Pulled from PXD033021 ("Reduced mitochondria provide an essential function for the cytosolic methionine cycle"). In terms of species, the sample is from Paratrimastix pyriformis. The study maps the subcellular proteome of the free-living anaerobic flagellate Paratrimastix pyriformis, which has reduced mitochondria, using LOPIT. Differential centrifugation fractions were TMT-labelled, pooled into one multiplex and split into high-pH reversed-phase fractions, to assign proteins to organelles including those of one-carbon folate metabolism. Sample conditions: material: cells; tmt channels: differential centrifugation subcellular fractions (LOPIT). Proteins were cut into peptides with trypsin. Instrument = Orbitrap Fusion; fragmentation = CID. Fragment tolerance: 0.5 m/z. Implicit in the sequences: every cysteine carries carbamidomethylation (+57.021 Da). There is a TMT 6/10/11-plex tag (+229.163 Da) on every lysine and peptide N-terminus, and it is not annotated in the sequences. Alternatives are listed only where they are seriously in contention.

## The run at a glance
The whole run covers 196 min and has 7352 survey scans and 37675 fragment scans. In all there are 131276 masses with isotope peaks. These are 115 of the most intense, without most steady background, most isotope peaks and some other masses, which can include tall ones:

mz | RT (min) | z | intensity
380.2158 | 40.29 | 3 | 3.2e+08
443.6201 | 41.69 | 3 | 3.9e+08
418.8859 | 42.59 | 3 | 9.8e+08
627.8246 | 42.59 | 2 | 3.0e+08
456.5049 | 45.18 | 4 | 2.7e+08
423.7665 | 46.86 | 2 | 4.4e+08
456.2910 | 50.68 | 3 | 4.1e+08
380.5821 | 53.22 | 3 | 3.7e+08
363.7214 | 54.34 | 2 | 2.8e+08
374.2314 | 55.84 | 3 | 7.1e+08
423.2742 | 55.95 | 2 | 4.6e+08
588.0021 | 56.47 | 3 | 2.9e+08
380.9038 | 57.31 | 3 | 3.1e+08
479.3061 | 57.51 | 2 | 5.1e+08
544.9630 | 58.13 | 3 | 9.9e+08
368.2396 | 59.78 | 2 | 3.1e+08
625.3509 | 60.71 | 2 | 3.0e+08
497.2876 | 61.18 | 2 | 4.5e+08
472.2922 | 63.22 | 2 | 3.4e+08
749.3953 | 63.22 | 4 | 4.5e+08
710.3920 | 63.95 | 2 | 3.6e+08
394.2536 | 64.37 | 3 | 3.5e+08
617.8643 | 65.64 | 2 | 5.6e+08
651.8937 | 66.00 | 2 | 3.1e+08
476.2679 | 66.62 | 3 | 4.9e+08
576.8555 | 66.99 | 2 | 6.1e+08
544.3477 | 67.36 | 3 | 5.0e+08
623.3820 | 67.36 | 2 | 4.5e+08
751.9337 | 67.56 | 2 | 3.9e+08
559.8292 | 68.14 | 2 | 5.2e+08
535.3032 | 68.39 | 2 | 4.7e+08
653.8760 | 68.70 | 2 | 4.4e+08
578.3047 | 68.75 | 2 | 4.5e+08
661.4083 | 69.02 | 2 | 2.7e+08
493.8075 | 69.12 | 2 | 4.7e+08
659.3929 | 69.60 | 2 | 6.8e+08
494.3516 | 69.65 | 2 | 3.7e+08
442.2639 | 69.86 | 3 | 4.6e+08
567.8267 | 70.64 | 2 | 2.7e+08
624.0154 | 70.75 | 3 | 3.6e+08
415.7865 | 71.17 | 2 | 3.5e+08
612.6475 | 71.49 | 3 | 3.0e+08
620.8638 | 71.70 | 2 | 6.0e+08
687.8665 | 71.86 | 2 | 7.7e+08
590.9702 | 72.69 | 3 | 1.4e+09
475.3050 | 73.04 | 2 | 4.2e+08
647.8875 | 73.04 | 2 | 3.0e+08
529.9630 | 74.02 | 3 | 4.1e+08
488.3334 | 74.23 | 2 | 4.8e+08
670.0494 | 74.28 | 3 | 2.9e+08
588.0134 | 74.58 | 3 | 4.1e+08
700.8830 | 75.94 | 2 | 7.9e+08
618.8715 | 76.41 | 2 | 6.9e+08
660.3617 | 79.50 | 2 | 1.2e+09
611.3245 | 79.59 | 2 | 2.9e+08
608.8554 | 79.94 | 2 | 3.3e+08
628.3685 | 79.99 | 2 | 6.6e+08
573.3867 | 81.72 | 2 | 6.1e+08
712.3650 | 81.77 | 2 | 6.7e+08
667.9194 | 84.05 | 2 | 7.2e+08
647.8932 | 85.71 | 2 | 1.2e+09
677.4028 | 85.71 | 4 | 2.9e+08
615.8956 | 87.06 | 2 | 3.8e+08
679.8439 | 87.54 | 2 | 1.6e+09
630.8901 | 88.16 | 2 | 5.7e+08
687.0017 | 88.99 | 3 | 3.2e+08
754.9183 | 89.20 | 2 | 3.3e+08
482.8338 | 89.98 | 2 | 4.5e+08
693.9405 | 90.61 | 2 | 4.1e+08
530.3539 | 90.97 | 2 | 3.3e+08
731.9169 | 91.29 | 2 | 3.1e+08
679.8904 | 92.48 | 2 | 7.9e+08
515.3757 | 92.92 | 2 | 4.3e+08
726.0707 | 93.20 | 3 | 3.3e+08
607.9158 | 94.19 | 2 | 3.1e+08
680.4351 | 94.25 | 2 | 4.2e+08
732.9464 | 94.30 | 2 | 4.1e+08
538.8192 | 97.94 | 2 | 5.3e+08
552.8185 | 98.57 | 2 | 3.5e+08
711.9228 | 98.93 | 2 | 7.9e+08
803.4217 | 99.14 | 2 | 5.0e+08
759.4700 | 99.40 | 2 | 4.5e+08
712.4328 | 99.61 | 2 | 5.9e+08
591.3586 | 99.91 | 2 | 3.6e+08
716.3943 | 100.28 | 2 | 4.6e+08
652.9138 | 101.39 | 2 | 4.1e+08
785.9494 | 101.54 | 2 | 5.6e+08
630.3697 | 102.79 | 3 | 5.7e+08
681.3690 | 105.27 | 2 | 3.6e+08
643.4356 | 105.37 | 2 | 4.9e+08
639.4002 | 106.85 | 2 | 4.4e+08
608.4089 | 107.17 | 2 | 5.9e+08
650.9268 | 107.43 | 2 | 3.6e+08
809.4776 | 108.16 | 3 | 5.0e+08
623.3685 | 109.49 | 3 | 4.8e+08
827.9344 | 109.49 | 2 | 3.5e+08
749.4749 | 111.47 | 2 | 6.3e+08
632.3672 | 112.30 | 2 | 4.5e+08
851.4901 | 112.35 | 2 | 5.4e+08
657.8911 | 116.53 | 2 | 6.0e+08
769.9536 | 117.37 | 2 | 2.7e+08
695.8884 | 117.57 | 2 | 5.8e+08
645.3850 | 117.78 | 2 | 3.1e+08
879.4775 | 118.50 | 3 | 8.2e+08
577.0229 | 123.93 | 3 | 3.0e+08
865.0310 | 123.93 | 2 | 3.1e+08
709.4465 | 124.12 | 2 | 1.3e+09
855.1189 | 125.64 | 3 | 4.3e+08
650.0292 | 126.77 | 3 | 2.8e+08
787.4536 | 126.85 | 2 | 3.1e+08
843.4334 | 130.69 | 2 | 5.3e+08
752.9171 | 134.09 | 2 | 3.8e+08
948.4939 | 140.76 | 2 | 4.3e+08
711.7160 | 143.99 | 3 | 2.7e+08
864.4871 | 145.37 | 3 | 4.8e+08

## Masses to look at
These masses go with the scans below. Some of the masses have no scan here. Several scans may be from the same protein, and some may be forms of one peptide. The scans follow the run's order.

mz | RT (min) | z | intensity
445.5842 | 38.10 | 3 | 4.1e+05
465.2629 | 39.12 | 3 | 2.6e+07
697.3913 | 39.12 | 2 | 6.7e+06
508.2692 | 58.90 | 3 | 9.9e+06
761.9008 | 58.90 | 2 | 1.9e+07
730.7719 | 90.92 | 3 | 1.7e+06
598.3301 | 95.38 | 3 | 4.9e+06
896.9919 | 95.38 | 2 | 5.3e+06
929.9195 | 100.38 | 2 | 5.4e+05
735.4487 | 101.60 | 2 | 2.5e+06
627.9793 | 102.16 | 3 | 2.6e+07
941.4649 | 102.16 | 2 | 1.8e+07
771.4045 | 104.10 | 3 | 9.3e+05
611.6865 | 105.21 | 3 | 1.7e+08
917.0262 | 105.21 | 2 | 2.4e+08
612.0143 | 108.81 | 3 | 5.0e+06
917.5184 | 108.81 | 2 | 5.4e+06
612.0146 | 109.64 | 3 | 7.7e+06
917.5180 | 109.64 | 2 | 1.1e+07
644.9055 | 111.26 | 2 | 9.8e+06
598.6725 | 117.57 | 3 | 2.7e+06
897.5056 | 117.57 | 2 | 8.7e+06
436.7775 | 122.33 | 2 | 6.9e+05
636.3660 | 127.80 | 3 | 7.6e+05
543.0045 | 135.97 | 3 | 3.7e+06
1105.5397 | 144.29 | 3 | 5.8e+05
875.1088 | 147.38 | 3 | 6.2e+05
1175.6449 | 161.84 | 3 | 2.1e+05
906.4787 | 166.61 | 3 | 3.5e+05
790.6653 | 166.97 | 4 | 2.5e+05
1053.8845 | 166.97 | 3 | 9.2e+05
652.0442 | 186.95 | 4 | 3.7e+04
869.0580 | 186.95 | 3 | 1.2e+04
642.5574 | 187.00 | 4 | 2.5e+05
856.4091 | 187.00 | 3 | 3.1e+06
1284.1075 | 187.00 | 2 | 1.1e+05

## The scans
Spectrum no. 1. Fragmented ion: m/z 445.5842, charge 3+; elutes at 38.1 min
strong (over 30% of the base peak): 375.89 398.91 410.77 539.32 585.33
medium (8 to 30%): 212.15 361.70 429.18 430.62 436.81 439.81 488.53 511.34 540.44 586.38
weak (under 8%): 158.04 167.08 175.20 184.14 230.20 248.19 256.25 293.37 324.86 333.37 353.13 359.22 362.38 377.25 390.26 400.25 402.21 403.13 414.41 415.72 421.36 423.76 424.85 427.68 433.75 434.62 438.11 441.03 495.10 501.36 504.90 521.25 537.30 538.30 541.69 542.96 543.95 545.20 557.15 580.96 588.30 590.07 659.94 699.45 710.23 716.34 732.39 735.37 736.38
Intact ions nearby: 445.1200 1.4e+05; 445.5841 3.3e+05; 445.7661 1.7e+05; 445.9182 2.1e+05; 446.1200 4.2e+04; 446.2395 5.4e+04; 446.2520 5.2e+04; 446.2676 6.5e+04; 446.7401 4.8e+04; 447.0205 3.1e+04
Marked peaks: y(1) +R 175.20, y(3) +IA 359.22, y(5) +PE 585.33, y(6) +N 699.45, y(7)(2+) +P 398.91, b(2) +AT 402.21, b(3) +H 539.32, b(5)(2+) +PN 375.89, a(3) 511.34, y(4) or b(7)(2+) 488.53, precursor-H2O(3+) 439.81, b(3) iso1 540.44, y(5) iso1 586.38
Putative IDs: {"ATHPNPEIAR": "99%"}

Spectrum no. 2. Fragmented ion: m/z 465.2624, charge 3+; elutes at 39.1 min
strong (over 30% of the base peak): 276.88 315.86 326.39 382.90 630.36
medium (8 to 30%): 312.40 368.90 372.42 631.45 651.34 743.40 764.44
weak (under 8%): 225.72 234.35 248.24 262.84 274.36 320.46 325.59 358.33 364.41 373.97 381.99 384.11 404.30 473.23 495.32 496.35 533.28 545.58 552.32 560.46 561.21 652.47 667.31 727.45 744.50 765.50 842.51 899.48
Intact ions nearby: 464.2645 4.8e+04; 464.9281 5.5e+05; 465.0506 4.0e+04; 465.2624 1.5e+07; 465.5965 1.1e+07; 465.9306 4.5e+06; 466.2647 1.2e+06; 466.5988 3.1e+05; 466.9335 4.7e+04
Marked peaks: y(3) +QTR 404.30, y(4) +E 533.28, y(5) +P 630.36, y(5)(2+) 315.86, y(6) +I 743.40, y(6)(2+) 372.42, y(7) +V 842.51, y(8) +G 899.48, b(1) +Q 358.33, b(2) +H 495.32, b(2)(2+) 248.24, b(3) +G 552.32, b(3)(2+) 276.88, b(4) +V 651.34, b(4)(2+) 326.39, b(5) +I 764.44, b(5)(2+) 382.90, b(2) iso1 496.35, y(5) iso1 631.45, b(4) iso1 652.47, y(6) iso1 744.50, b(5) iso1 765.50
Putative IDs: {"QHGVIPEQTR": "99%"}

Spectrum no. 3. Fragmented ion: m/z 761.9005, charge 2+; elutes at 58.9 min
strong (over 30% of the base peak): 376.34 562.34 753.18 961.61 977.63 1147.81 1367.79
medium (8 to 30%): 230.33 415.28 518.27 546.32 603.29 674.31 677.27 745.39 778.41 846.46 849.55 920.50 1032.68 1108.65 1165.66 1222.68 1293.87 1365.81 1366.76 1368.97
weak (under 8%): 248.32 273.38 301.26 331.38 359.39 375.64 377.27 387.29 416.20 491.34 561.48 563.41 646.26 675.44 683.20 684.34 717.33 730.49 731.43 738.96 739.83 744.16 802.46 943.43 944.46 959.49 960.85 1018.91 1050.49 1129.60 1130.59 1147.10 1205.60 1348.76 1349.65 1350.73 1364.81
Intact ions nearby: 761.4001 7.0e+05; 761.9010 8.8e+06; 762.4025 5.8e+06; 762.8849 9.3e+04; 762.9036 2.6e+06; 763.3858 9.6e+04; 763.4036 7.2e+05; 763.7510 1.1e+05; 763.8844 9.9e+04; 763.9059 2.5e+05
Marked peaks: y(1) +K 376.34, y(2) +D 491.34, y(3) +A 562.34, y(4) +D 677.27, y(5) +T 778.41, y(6) +A 849.55, y(7) +A 920.50, y(8) +G 977.63, y(9) +M 1108.65, y(10) +N 1222.68, b(1) +A 301.26, b(2) +N 415.28, b(3) +M 546.32, b(4) +G 603.29, b(5) +A 674.31, b(6) +A 745.39, b(7) +T 846.46, b(8) +D 961.61, b(9) +A 1032.68, b(10) +D 1147.81, y(1)-NH3 359.39, y(8)-H2O 959.49, y(10)-NH3 1205.60, b(8)-H2O 943.43, b(8)-NH3 944.46, b(10)-H2O 1129.60, b(10)-NH3 1130.59, a(1) 273.38, a(2) 387.29, a(3) 518.27, a(6) 717.33, precursor-H2O(2+) 753.18, y(1) iso1 377.27, b(2) iso1 416.20, y(3) iso1 563.41, b(5) iso1 675.44
Putative IDs: {"ANMGAATDADK": "99%"}

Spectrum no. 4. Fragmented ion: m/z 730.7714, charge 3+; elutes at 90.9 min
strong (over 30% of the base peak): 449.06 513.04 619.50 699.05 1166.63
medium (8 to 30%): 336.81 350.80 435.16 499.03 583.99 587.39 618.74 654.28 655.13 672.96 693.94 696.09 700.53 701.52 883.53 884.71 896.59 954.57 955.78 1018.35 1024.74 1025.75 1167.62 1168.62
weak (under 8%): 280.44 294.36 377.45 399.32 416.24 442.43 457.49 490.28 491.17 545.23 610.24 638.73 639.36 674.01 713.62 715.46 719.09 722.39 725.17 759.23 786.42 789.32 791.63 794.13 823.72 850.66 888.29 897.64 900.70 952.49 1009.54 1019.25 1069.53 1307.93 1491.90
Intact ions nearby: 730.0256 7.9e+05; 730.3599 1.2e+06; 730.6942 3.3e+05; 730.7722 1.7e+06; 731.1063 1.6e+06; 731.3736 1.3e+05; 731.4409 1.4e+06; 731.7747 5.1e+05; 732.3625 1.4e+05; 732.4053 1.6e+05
Marked peaks: y(3) +QLR 416.24, y(4) +E 545.23, y(6) +IQ 786.42, y(7) +P 883.53, y(7)(2+) 442.43, y(8) +A 954.57, y(9) +D 1069.53, y(10) +P 1166.63, y(10)(2+) 583.99, b(1) +K 587.39, b(1)(2+) 294.36, b(2) +I 700.53, b(2)(2+) 350.80, b(4) +PV 896.59, b(4)(2+) 449.06, b(5) +Q 1024.74, b(5)(2+) 513.04, b(7)(2+) +PD 618.74, b(8) +A 1307.93, b(8)(2+) 654.28, b(11)(2+) +PIQ 823.72, b(12)(2+) +E 888.29, b(9)-H2O(2+) 693.94, y(7) iso1 884.71, b(4) iso1 897.64, b(5) iso1 1025.75, y(10) iso1 1167.62
Putative IDs: {"KIPVQPDAPIQEQLR": "99%"}

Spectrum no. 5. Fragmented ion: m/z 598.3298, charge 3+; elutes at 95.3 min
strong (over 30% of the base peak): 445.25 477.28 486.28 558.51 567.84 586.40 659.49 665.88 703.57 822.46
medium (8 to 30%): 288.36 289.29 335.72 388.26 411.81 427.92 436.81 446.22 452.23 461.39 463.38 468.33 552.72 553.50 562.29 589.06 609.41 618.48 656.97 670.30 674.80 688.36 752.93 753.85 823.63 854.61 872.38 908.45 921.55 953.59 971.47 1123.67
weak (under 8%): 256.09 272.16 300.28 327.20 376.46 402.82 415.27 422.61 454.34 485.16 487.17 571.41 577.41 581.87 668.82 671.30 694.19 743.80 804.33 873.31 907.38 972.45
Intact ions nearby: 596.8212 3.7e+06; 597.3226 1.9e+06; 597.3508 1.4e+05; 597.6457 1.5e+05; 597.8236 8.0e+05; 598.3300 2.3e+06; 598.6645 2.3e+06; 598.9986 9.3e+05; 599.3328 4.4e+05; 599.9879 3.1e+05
Marked peaks: y(2) +NR 289.29, y(3) +V 388.26, y(4) +G 445.25, y(5) +I 558.51, y(6) +T 659.49, y(7) +Y 822.46, y(7)(2+) 411.81, y(8) +V 921.55, y(8)(2+) 461.39, y(10) +N[Deamidated]S 1123.67, y(10)(2+) 562.29, b(2) +NA 415.27, b(5) +AIA 670.30, b(7) +N[Deamidated]S 872.38, b(7)(2+) 436.81, b(8) +V 971.47, b(9)(2+) +Y 567.84, b(10)(2+) +T 618.48, b(11)(2+) +I 674.80, b(12)(2+) +G 703.57, b(13)(2+) +V 752.93, y(2)-NH3 272.16, y(7)-H2O(2+) 402.82, y(10)-H2O(2+) 553.50, y(11)-H2O(2+) 589.06, b(3)-H2O 468.33, b(7)-H2O(2+) 427.92, b(8)-H2O 953.59, b(8)-H2O(2+) 477.28, b(10)-H2O(2+) 609.41, b(11)-H2O(2+) 665.88, a(4) 571.41, b(3) or b(8)(2+) 486.28, y(4) iso1 446.22, b(5) iso1 671.30, y(7) iso1 823.63, b(7) iso1 873.31, b(8) iso1 972.45
Putative IDs: {"NAAIAN[Deamidated]SVYTIGVNR": "90%"}

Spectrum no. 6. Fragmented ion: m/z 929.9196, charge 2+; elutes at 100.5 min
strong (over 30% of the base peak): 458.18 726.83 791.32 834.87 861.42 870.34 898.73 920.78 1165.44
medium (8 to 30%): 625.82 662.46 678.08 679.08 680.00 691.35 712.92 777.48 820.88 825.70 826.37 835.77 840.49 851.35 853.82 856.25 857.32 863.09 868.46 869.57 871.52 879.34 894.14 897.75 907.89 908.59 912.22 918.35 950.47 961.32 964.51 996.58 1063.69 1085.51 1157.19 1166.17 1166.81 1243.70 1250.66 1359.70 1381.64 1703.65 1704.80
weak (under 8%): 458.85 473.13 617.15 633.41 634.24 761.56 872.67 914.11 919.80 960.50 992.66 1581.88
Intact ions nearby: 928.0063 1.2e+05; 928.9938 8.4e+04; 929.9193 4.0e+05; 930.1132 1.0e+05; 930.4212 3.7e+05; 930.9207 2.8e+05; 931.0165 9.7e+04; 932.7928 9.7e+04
Marked peaks: y(8) 898.73, b(5) 961.32, b(7) +CE 1250.66, b(7)(2+) 625.82, b(8) +M 1381.64, b(8)(2+) 691.35, b(9)(2+) +A 726.83, b(10) +E 1581.88, b(10)(2+) 791.32, b(11)(2+) +S 834.87, b(12)(2+) +A 870.34, precursor-H2O(2+) 920.78
Putative IDs: {"ERYPWCEMAESAT": "99%"}

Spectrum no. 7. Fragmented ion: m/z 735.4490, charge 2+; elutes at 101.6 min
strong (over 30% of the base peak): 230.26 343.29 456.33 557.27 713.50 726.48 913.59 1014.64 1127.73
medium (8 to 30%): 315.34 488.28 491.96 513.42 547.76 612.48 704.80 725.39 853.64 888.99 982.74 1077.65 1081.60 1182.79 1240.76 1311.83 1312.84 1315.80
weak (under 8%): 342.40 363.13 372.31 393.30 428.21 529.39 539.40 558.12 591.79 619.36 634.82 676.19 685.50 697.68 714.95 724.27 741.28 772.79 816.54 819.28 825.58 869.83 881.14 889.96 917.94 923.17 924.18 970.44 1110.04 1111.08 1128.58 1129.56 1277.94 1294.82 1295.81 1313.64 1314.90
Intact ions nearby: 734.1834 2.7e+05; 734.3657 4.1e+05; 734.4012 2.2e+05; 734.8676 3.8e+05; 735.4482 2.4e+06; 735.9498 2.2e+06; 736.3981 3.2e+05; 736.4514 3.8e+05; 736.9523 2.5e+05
Marked peaks: y(4) 488.28, y(7) +AQE 816.54, y(8) +P 913.59, y(9) +T 1014.64, y(10) +L 1127.73, b(1) +I 343.29, b(2) +L 456.33, b(3) +T 557.27, b(5) +PA 725.39, b(6) +Q 853.64, b(7) +E 982.74, b(8) +V 1081.60, b(9) +T 1182.79, b(10) +L 1295.81, y(3)-NH3 372.31, b(3)-H2O 539.40, b(10)-H2O 1277.94, a(1) 315.34, a(3) 529.39, a(6) 825.58, precursor-H2O(2+) 726.48, b(3) iso1 558.12, y(10) iso1 1128.58
Putative IDs: {"ILTPAQEVTLR": "99%"}

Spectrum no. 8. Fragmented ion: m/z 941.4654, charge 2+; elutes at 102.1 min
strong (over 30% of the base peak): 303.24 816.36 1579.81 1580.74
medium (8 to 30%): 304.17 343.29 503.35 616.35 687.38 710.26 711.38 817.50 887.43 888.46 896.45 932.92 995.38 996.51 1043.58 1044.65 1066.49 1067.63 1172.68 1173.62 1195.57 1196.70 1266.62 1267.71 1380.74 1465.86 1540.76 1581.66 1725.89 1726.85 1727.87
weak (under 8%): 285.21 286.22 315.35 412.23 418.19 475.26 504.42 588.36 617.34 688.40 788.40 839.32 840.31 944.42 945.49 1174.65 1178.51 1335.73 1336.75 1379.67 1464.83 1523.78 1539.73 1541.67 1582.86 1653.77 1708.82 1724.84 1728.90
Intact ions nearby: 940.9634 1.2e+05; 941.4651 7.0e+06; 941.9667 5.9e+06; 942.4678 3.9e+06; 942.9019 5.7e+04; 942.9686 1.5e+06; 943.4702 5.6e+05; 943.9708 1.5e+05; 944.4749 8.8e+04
Marked peaks: y(2) +QR 303.24, y(3) +D 418.19, y(5) +YE 710.26, y(6) +E 839.32, y(8) +GV 995.38, y(9) +A 1066.49, y(10) +E 1195.57, y(11) +A 1266.62, y(12) +L 1379.67, y(13) +C 1539.73, b(1) +L 343.29, b(2) +C 503.35, b(3) +L 616.35, b(4) +A 687.38, b(5) +E 816.36, b(6) +A 887.43, b(7) +G 944.42, b(8) +V 1043.58, b(9) +E 1172.68, b(10) +Y 1335.73, b(11) +E 1464.83, b(12) +D 1579.81, y(2)-H2O 285.21, y(2)-NH3 286.22, y(10)-NH3 1178.51, a(1) 315.35, a(2) 475.26, a(3) 588.36, a(5) 788.40, b(2) iso1 504.42, b(3) iso1 617.34, b(4) iso1 688.40, y(5) iso1 711.38, y(6) iso1 840.31
Putative IDs: {"LCLAEAGVEYEDQR": "98%"}

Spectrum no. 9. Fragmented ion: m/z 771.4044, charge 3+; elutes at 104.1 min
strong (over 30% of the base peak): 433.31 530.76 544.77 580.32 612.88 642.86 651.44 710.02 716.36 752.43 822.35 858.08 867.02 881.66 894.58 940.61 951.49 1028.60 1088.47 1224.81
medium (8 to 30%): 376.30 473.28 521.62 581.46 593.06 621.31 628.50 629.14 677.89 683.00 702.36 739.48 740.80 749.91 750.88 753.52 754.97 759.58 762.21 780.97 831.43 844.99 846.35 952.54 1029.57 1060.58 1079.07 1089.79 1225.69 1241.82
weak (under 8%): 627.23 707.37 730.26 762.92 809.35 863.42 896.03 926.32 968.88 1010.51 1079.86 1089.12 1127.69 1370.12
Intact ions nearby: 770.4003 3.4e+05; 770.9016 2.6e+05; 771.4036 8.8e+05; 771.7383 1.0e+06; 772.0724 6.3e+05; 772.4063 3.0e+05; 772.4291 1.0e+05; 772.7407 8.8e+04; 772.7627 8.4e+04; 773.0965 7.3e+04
Marked peaks: y(1) +K 376.30, y(2) +G 433.31, y(3) +F 580.32, y(4) +A 651.44, y(5) +T 752.43, y(6) +E 881.66, y(7) +F 1028.60, y(8) +V 1127.69, y(9) +P 1224.81, y(9)(2+) 612.88, y(11)(2+) +GH 710.02, y(14)(2+) +GTD 846.35, b(3) +YVE 621.31, b(6) +GTD 894.58, b(7) +G 951.49, b(8) +H 1088.47, b(8)(2+) 544.77, b(10)(2+) +PV 642.86, b(11)(2+) +F 716.36, b(12)(2+) +E 780.97, b(13)(2+) +T 831.43, b(14)(2+) +A 867.02, b(15)(2+) +F 940.61, b(16)(2+) +G 968.88, y(6)-H2O 863.42, y(7)-H2O 1010.51, b(11)-H2O(2+) 707.37, b(14)-H2O(2+) 858.08, y(3) iso1 581.46, y(5) iso1 753.52, b(7) iso1 952.54, y(7) iso1 1029.57, y(9) iso1 1225.69
Putative IDs: {"YVEGTDGHPVFETAFGK": "99%"}

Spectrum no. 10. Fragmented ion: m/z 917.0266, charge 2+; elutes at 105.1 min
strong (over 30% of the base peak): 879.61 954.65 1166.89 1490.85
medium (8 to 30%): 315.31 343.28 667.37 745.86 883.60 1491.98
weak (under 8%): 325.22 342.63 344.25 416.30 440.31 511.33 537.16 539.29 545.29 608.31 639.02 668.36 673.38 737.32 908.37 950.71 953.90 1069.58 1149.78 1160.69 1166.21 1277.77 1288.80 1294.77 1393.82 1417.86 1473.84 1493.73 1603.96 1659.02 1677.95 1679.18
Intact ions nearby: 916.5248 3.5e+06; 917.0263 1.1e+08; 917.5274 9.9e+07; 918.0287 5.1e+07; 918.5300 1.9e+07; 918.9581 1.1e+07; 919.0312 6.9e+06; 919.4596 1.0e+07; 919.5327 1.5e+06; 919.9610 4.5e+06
Relative to scan 4, this peptide measures about 357.25 Da lighter. The peaks in common include scan 4's y(3), y(7), y(8) and y(10). Shifted by that mass: scan 4's b(2) to 343.28 (b(1) here), b(4) to 539.29 (b(3) here), b(5) to 667.37 (b(4) here), b(8) to 950.71 (b(7) here).
Marked peaks: y(3) +QLR 416.30, y(5) +QE 673.38, y(7) +PI 883.60, y(8) +A 954.65, y(10) +PD 1166.89, y(11) +Q 1294.77, y(13) +PV 1490.85, y(13)(2+) 745.86, b(1) +I 343.28, b(3) +PV 539.29, b(4) +Q 667.37, b(6) +PD 879.61, b(7) +A 950.71, b(10) +PIQ 1288.80, b(11) +E 1417.86, b(13) +QL 1659.02, y(11)-NH3 1277.77, y(11)-H2O(2+) 639.02, y(13)-NH3 1473.84, a(1) 315.31, precursor-H2O(2+) 908.37, b(4) iso1 668.36, y(13) iso1 1491.98
Putative IDs: {"IPVQPDAPIQEQLR": "99%"}

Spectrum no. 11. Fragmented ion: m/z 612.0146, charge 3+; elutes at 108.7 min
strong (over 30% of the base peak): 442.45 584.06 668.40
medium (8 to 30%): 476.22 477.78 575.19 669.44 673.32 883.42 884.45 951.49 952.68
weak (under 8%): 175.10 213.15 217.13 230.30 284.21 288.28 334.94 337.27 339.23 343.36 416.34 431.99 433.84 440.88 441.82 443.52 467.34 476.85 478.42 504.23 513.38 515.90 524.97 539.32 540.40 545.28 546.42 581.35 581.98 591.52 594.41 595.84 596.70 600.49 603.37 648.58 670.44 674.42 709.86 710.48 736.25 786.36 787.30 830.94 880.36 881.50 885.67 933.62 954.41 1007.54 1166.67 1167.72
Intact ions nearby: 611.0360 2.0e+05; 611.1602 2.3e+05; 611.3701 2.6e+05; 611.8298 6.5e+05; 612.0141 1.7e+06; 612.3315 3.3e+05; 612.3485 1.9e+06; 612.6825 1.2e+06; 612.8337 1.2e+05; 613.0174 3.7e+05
Compared with scan 10, this peptide measures about 0.98 Da heavier. Recurring here: scan 10's b(1), b(3), y(3), y(5), y(7), y(8) and y(10).
Marked peaks: y(1) +R 175.10, y(2) +L 288.28, y(3) +Q 416.34, y(4) +E 545.28, y(5) +Q 673.32, y(6) +I 786.36, y(7) +P 883.42, y(7)(2+) 442.45, y(8) +A 954.41, y(8)(2+) 477.78, y(10) +PD 1166.67, y(10)(2+) 584.06, y(11)(2+) +Q[Deamidated] 648.58, b(1) +I 343.36, b(3) +PV 539.32, b(4) +Q[Deamidated] 668.40, b(6) +PD 880.36, b(7) +A 951.49, b(7)(2+) 476.22, b(8)(2+) +P 524.97, b(9)(2+) +I 581.35, b(7)-H2O(2+) 467.34, b(8)-H2O(2+) 515.90, y(10)-NH3(2+) or y(10)-H2O(2+) 575.19, b(3) iso1 540.40, y(4) iso1 546.42, b(4) iso1 669.44, y(5) iso1 674.42, y(6) iso1 787.30, b(6) iso1 881.50, b(7) iso1 952.68, y(10) iso1 1167.72
Putative IDs: {"IPVQ[Deamidated]PDAPIQEQLR": "98%"}

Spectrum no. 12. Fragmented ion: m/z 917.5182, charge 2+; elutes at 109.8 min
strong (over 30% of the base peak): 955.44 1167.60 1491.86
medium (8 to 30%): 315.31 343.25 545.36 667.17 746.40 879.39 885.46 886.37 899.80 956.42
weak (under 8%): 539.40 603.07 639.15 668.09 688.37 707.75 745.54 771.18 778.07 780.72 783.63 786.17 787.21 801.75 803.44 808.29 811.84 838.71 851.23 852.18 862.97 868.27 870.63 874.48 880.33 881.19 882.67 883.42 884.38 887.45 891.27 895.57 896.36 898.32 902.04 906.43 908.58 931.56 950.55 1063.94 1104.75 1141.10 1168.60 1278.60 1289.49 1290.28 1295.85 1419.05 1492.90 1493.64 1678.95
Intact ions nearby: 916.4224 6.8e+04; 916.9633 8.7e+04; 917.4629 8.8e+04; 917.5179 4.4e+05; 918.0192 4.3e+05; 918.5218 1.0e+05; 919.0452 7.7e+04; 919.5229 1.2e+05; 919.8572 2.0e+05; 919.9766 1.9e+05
Same neutral mass as scan 11, at another charge. A modification may sit on another residue here, which would move the fragments between the two sites. Shared peaks include scan 11's b(1), b(3) and y(4).
Marked peaks: y(4) 545.36, y(7) +PIQ[Deamidated] 884.38, y(8) +A 955.44, y(10) +PD 1167.60, y(11) +Q 1295.85, y(13) +PV 1491.86, b(1) +I 343.25, b(3) +PV 539.40, b(4) +Q 667.17, b(6) +PD 879.39, b(7) +A 950.55, y(11)-NH3 1278.60, a(1) 315.31, b(5)-H2O or y(13)(2+) 746.40, precursor-H2O(2+) 908.58, b(4) iso1 668.09, b(6) iso1 880.33, y(8) iso1 956.42, y(10) iso1 1168.60, y(13) iso1 1492.90
Putative IDs: {"IPVQPDAPIQ[Deamidated]EQLR": "95%"}

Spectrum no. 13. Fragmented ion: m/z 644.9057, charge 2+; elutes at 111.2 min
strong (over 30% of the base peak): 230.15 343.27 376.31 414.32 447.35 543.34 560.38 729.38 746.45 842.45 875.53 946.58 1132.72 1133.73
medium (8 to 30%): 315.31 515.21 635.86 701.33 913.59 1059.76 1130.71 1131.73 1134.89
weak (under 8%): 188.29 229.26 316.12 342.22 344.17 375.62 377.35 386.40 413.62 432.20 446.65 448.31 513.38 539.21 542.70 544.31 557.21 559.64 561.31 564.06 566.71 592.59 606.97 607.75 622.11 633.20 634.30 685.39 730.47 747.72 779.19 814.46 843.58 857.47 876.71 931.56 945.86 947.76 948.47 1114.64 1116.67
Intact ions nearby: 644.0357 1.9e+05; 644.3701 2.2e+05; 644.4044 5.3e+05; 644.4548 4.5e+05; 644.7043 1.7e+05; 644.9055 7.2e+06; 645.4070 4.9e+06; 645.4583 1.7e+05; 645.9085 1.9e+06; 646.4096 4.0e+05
Marked peaks: y(1) +K 376.31, y(2) +A 447.35, y(3) +I 560.38, y(4) +W 746.45, y(5) +E 875.53, y(6) +A 946.58, b(1) +I 343.27, b(2) +A 414.32, b(3) +E 543.34, b(4) +W 729.38, b(5) +I 842.45, b(6) +A 913.59, y(5)-H2O 857.47, a(1) 315.31, a(2) 386.40, a(3) 515.21, precursor-H2O(2+) 635.86, y(1) iso1 377.35, y(2) iso1 448.31, b(3) iso1 544.31, y(3) iso1 561.31, b(4) iso1 730.47, b(5) iso1 843.58, y(5) iso1 876.71, y(6) iso1 947.76
Putative IDs: {"IAEWIAK": "90%", "LAEWIAK": "5%"}

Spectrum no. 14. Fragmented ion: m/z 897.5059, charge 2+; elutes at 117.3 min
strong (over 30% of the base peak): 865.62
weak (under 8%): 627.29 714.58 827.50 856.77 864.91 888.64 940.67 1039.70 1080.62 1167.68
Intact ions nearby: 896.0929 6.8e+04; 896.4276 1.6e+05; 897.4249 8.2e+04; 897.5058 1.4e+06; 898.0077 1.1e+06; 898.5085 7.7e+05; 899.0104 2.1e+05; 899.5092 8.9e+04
Marked peaks: y(6) 714.58, b(7) 1080.62, b(8) +S 1167.68, precursor-H2O(2+) 888.64
Putative IDs: {"TYNM[Oxidation]VIISPILER": "90%"}

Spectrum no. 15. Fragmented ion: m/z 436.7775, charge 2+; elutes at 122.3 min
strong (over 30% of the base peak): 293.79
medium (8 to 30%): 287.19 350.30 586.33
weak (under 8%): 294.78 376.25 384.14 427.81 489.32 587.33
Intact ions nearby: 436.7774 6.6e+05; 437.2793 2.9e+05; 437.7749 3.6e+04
Marked peaks: none
Putative IDs: unknown

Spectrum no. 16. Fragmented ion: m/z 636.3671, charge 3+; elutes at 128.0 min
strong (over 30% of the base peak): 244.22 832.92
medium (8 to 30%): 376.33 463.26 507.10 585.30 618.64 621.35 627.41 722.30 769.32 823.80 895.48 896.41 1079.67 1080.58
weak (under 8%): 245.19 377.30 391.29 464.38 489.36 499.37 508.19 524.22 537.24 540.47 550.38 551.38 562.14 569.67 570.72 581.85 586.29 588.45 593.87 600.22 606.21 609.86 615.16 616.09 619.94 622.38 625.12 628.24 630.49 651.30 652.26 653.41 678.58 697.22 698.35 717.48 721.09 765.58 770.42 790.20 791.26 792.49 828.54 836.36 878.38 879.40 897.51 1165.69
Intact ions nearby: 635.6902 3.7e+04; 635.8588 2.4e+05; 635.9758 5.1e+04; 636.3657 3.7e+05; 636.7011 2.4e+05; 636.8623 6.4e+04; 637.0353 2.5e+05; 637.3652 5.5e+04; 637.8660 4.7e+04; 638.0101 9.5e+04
Marked peaks: y(3) +PGA 244.22, y(6) +PPV 537.24, y(9) +PPP 828.54, b(3) +VAV 499.37, b(7) 895.48, b(9) +PS 1079.67, b(9)(2+) 540.47, b(15)(2+) 832.92, b(15)-H2O(2+) 823.80, b(9) iso1 1080.58
Putative IDs: {"VAVPTPTPSPPPPPVPGA": "80%"}

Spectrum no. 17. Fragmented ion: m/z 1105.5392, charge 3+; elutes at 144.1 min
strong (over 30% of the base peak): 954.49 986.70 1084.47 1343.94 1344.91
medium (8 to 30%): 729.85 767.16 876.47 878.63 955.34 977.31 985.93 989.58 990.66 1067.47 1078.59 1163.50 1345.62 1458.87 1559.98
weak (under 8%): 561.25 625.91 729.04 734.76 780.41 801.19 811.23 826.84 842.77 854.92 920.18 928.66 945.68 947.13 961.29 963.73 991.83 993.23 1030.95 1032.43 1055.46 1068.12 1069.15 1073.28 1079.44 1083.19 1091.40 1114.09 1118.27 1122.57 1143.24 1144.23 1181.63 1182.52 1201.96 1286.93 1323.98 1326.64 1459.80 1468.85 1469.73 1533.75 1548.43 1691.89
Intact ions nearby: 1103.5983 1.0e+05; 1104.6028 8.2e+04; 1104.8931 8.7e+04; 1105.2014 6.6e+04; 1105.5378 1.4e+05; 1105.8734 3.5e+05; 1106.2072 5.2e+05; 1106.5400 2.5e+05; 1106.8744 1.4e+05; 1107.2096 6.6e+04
Marked peaks: y(7) 876.47, y(8) +L 989.58, y(11) +PTV 1286.93, y(12) +G 1343.94, y(13) +N[Deamidated] 1458.87, y(14) +T 1559.98, b(7)(2+) 625.91, b(9) +M[Oxidation]A 1468.85, b(12)(2+) +ESA 878.63, b(14)(2+) +TN[Deamidated] 986.70, b(17)(2+) +GPT 1114.09, b(18)(2+) +V 1163.50, y(13)(2+) or y(6) 729.85, y(8) iso1 990.66, y(12) iso1 1344.91, y(13) iso1 1459.80, b(9) iso1 1469.73
Putative IDs: {"ERYPWCEM[Oxidation]AESATN[Deamidated]GPTVLFLQELAR": "95%"}

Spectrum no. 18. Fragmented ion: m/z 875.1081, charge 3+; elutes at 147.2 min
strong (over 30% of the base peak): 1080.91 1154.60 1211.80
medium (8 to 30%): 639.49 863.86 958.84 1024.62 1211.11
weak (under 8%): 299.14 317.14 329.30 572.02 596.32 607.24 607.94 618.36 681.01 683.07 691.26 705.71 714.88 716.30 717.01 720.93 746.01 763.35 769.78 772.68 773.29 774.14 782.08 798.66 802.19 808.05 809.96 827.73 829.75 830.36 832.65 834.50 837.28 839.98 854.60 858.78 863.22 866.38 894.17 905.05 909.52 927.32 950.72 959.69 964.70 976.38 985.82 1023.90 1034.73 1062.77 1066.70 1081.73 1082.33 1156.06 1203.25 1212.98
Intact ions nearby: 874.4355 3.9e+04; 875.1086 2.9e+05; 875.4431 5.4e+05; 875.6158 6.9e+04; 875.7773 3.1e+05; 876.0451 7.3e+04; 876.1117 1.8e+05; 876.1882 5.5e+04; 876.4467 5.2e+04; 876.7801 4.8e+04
Marked peaks: y(3) +NPS 317.14, y(7) 837.28, b(15)(2+) 958.84, b(15)(3+) 639.49, b(17)(2+) +MI 1080.91, b(19)(2+) +FN 1211.11, y(3)-H2O 299.14
Putative IDs: {"HHPLNWQAFALNGAEMIFNPS": "99%"}

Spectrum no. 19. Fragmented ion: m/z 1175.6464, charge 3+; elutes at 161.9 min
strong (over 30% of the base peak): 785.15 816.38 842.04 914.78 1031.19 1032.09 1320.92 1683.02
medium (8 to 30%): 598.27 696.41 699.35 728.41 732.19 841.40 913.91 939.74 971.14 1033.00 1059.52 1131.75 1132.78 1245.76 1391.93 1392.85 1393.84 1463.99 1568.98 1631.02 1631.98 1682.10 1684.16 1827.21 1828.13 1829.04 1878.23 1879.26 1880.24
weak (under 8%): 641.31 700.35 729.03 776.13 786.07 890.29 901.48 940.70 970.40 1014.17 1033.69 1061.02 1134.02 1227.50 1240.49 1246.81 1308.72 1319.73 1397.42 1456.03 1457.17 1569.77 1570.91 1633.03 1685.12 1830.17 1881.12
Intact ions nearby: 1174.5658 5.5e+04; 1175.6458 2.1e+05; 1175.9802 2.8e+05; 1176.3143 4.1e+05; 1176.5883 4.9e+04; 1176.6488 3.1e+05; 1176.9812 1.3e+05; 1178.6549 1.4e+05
Marked peaks: none
Putative IDs: none found

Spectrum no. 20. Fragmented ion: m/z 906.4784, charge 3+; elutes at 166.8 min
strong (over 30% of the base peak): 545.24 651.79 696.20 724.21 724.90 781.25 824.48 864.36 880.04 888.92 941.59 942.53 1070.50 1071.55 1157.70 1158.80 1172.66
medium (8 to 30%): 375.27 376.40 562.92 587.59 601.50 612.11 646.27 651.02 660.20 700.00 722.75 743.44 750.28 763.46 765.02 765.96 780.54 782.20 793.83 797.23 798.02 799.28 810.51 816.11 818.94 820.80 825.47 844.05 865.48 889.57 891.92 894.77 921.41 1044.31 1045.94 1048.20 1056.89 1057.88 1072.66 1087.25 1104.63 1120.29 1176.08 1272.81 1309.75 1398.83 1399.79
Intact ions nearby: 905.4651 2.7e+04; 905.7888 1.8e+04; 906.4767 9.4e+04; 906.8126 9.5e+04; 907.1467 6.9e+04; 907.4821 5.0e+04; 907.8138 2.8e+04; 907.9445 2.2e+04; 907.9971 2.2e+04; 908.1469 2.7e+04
Marked peaks: y(3) +EAR 375.27, y(5) +GI 545.24, y(8) +PLW 941.59, y(9) +E 1070.50, y(10) +S 1157.70, y(13) +AGL 1398.83, y(13)(2+) 700.00, b(4) 750.28, b(5) +N 864.36, b(11)(2+) 696.20, b(12)(2+) +G 724.21, b(13)(2+) +L 781.25, b(14)(2+) +S 824.48, b(15)(2+) +E 888.92, b(18)(2+) +PLW 1087.25, b(15)-H2O(2+) 880.04, b(5) iso1 865.48, y(8) iso1 942.53, y(10) iso1 1158.80, y(13) iso1 1399.79
Putative IDs: {"EMIFNPSATVAGLSEPLWGIEAR": "99%"}

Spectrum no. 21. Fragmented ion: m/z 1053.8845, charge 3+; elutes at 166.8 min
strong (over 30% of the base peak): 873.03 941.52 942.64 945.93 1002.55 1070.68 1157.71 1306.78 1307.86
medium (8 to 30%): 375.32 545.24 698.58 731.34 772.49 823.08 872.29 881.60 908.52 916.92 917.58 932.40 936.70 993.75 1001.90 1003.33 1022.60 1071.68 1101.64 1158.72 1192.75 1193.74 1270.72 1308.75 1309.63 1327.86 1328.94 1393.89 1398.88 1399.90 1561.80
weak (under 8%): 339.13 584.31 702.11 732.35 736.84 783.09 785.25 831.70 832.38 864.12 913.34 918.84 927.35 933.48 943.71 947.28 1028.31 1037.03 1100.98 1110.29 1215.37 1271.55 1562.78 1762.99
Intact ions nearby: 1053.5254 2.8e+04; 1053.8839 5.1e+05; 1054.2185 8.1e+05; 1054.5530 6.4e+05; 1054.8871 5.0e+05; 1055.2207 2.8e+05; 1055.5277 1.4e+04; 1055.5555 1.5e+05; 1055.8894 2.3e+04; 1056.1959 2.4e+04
Against scan 20, this peptide measures about 442.22 Da heavier. The peaks in common include scan 20's y(3), y(8), y(9), y(10) and y(13). Moved by the same mass, divided by the ion's charge: that scan's b(4) to 1192.75 (b(9) here), b(5) to 1306.78 (b(10) here), b(11)(2+) to 916.92 (b(16)(2+) here), b(15)(2+) to 1110.29 (b(20)(2+) here).
Marked peaks: y(3) +EAR 375.32, y(8) 941.52, y(9) +E 1070.68, y(10) +S 1157.71, y(11) +L 1270.72, y(12) +G 1327.86, y(13) +A 1398.88, b(9) 1192.75, b(10) +N 1306.78, b(13) +PSA 1561.80, b(15)(2+) +TV 881.60, b(16)(2+) +A 916.92, b(17)(2+) +G 945.93, b(20)(2+) +LSE 1110.29, b(22)(2+) +PL 1215.37, b(14)-H2O(2+) 823.08, b(17)-H2O(2+) 936.70, y(8) iso1 942.64, y(9) iso1 1071.68, b(9) iso1 1193.74, y(11) iso1 1271.55, b(10) iso1 1307.86, y(12) iso1 1328.94, y(13) iso1 1399.90, b(13) iso1 1562.78
Putative IDs: {"ALNGAEM[Oxidation]IFNPSATVAGLSEPLWGIEAR": "99%"}

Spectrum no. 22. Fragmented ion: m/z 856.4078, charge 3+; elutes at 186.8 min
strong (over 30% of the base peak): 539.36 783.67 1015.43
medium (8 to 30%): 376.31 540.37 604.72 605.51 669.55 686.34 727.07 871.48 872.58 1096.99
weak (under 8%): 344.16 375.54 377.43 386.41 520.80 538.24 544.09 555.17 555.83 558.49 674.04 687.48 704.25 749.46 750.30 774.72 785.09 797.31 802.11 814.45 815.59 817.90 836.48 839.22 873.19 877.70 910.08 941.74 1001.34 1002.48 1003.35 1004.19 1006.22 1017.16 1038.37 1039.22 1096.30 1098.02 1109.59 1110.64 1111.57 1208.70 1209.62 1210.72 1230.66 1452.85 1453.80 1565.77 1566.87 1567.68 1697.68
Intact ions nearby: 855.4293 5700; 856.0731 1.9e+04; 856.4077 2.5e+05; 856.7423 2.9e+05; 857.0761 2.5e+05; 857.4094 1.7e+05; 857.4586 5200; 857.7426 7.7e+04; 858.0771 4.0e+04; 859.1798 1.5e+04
Marked peaks: y(1) +K 376.31, y(2) +Y 539.36, y(3) +F 686.34, y(4) +Q 814.45, y(5) +G 871.48, y(6) +M 1002.48, y(7)(2+) +L 558.49, y(8) +D 1230.66, y(13)(2+) 910.08, b(4) 749.46, b(6) +CE 1038.37, b(7) +A 1109.59, b(8) +V 1208.70, b(8)(2+) 604.72, b(9)(2+) +E 669.55, b(10) +D 1452.85, b(10)(2+) 727.07, b(11) +L 1565.77, b(11)(2+) 783.67, b(13)(2+) +MG 877.70, b(14)(2+) +Q 941.74, b(15)(2+) +F 1015.43, y(1) iso1 377.43, y(2) iso1 540.37, y(3) iso1 687.48, b(4) iso1 750.30, y(5) iso1 872.58, y(6) iso1 1003.35, b(6) iso1 1039.22, b(7) iso1 1110.64, b(8) iso1 1209.62, b(10) iso1 1453.80
Putative IDs: {"CDMICEAVEDLMGQFYK": "99%"}

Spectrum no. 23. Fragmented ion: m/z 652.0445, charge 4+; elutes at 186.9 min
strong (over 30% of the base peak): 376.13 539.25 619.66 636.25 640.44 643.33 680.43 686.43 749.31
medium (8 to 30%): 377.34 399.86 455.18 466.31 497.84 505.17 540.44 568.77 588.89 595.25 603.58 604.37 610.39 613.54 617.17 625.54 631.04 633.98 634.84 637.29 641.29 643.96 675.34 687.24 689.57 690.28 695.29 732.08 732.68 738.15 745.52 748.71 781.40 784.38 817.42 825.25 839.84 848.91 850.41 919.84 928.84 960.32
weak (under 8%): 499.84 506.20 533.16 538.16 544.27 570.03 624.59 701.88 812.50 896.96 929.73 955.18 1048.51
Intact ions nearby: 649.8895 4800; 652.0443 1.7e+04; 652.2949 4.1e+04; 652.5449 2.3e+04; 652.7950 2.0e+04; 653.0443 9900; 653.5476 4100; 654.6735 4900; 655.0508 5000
Against scan 22, the neutral mass is about 37.95 Da heavier. The peaks in common include scan 22's b(4), y(1), y(2) and y(3). Shifted by that mass, divided by the ion's charge: that scan's b(14)(2+) to 960.32, y(13)(2+) to 928.84.
Marked peaks: y(1) +K 376.13, y(2) +Y 539.25, y(3) +F 686.43, y(8)(2+) 634.84, y(11)(2+) +AVE 784.38, y(12)(2+) +E 848.91, y(13)(2+) +C 928.84, b(2) +CD 505.17, b(3) +M 636.25, b(4) +I 749.31, b(14)(2+) 960.32, b(2) iso1 506.20, y(2) iso1 540.44, b(3) iso1 637.29, y(3) iso1 687.24
Putative IDs: {"CDMICEAVEDLMGQFYK with a calcium ion in place of two protons (+37.947 Da) (unlocalised)": "90%"}

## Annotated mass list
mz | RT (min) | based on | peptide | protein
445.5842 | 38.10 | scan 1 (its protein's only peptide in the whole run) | ATHPNPEIAR | KIF-binding protein (A0ABQ8UET0) (rests on one peptide)
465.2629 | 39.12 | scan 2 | QHGVIPEQTR | Beta-alanine synthase (A0ABQ8UCJ0)
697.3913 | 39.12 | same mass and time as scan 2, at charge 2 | QHGVIPEQTR | Beta-alanine synthase (A0ABQ8UCJ0)
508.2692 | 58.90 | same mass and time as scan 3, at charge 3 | ANMGAATDADK | Glutathione S-transferase (A0ABQ8UN82)
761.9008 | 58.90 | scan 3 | ANMGAATDADK | Glutathione S-transferase (A0ABQ8UN82)
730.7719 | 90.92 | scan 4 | KIPVQPDAPIQEQLR | Beta-alanine synthase (A0ABQ8UCJ0)
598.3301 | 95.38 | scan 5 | NAAIAN[Deamidated]SVYTIGVNR | Beta-alanine synthase (A0ABQ8UCJ0)
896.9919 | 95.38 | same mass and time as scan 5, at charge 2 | NAAIAN[Deamidated]SVYTIGVNR | Beta-alanine synthase (A0ABQ8UCJ0)
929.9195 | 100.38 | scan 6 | ERYPWCEMAESAT | Beta-alanine synthase (A0ABQ8UCJ0)
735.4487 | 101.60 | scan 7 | ILTPAQEVTLR | Calcineurin-like phosphoesterase domain-containing protein (A0ABQ8UIX6)
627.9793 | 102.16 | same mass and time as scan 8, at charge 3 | LCLAEAGVEYEDQR | Glutathione S-transferase (A0ABQ8UN82)
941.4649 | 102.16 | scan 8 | LCLAEAGVEYEDQR | Glutathione S-transferase (A0ABQ8UN82)
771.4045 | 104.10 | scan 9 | YVEGTDGHPVFETAFGK | Beta-alanine synthase (A0ABQ8UCJ0)
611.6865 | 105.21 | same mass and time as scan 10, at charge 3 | IPVQPDAPIQEQLR | Beta-alanine synthase (A0ABQ8UCJ0)
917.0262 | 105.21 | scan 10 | IPVQPDAPIQEQLR | Beta-alanine synthase (A0ABQ8UCJ0)
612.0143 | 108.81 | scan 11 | IPVQ[Deamidated]PDAPIQEQLR | Beta-alanine synthase (A0ABQ8UCJ0)
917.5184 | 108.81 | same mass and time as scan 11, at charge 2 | IPVQ[Deamidated]PDAPIQEQLR | Beta-alanine synthase (A0ABQ8UCJ0)
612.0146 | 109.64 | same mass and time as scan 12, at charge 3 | IPVQPDAPIQ[Deamidated]EQLR | Beta-alanine synthase (A0ABQ8UCJ0)
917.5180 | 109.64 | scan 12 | IPVQPDAPIQ[Deamidated]EQLR | Beta-alanine synthase (A0ABQ8UCJ0)
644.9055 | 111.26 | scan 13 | IAEWIAK | Glutathione S-transferase (A0ABQ8UN82)
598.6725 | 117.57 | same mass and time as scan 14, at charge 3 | TYNM[Oxidation]VIISPILER | Beta-alanine synthase (A0ABQ8UCJ0)
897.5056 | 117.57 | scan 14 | TYNM[Oxidation]VIISPILER | Beta-alanine synthase (A0ABQ8UCJ0)
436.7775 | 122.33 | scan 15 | not assigned | -
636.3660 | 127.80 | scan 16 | VAVPTPTPSPPPPPVPGA (uncertain) | Calcineurin-like phosphoesterase domain-containing protein (A0ABQ8UIX6), if the peptide is right
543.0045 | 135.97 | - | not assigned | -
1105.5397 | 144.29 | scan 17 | ERYPWCEM[Oxidation]AESATN[Deamidated]GPTVLFLQELAR | Beta-alanine synthase (A0ABQ8UCJ0)
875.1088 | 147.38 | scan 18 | HHPLNWQAFALNGAEMIFNPS | Beta-alanine synthase (A0ABQ8UCJ0)
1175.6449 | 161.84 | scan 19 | not assigned | -
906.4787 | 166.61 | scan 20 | EMIFNPSATVAGLSEPLWGIEAR | Beta-alanine synthase (A0ABQ8UCJ0)
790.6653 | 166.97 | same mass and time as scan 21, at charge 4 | ALNGAEM[Oxidation]IFNPSATVAGLSEPLWGIEAR | Beta-alanine synthase (A0ABQ8UCJ0)
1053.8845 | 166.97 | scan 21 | ALNGAEM[Oxidation]IFNPSATVAGLSEPLWGIEAR | Beta-alanine synthase (A0ABQ8UCJ0)
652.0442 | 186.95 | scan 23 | CDMICEAVEDLMGQFYK with a calcium ion in place of two protons (+37.947 Da); the site is not settled | Glutathione S-transferase (A0ABQ8UN82)
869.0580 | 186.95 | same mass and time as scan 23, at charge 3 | CDMICEAVEDLMGQFYK and a calcium ion in place of two protons (+37.947 Da), position not fixed by the fragments | Glutathione S-transferase (A0ABQ8UN82)
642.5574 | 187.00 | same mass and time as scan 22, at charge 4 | CDMICEAVEDLMGQFYK | Glutathione S-transferase (A0ABQ8UN82)
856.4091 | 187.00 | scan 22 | CDMICEAVEDLMGQFYK | Glutathione S-transferase (A0ABQ8UN82)
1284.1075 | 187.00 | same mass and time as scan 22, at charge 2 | CDMICEAVEDLMGQFYK | Glutathione S-transferase (A0ABQ8UN82)

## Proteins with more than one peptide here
- Scans 2, 4, 5, 6, 9, 10, 11, 12, 14, 17, 18, 20 and 21: 11 peptides of Beta-alanine synthase (PAPYR_7641, A0ABQ8UCJ0). These scans cover residues 61-70, 83-97, 134-172, 214-230 and 240-291 of its 410 residues.
- Scans 3, 8, 13, 22 and 23: 4 peptides of Glutathione S-transferase (PAPYR_4971, A0ABQ8UN82). These scans cover residues 390-403, 458-485 and 553-559 of its 565 residues.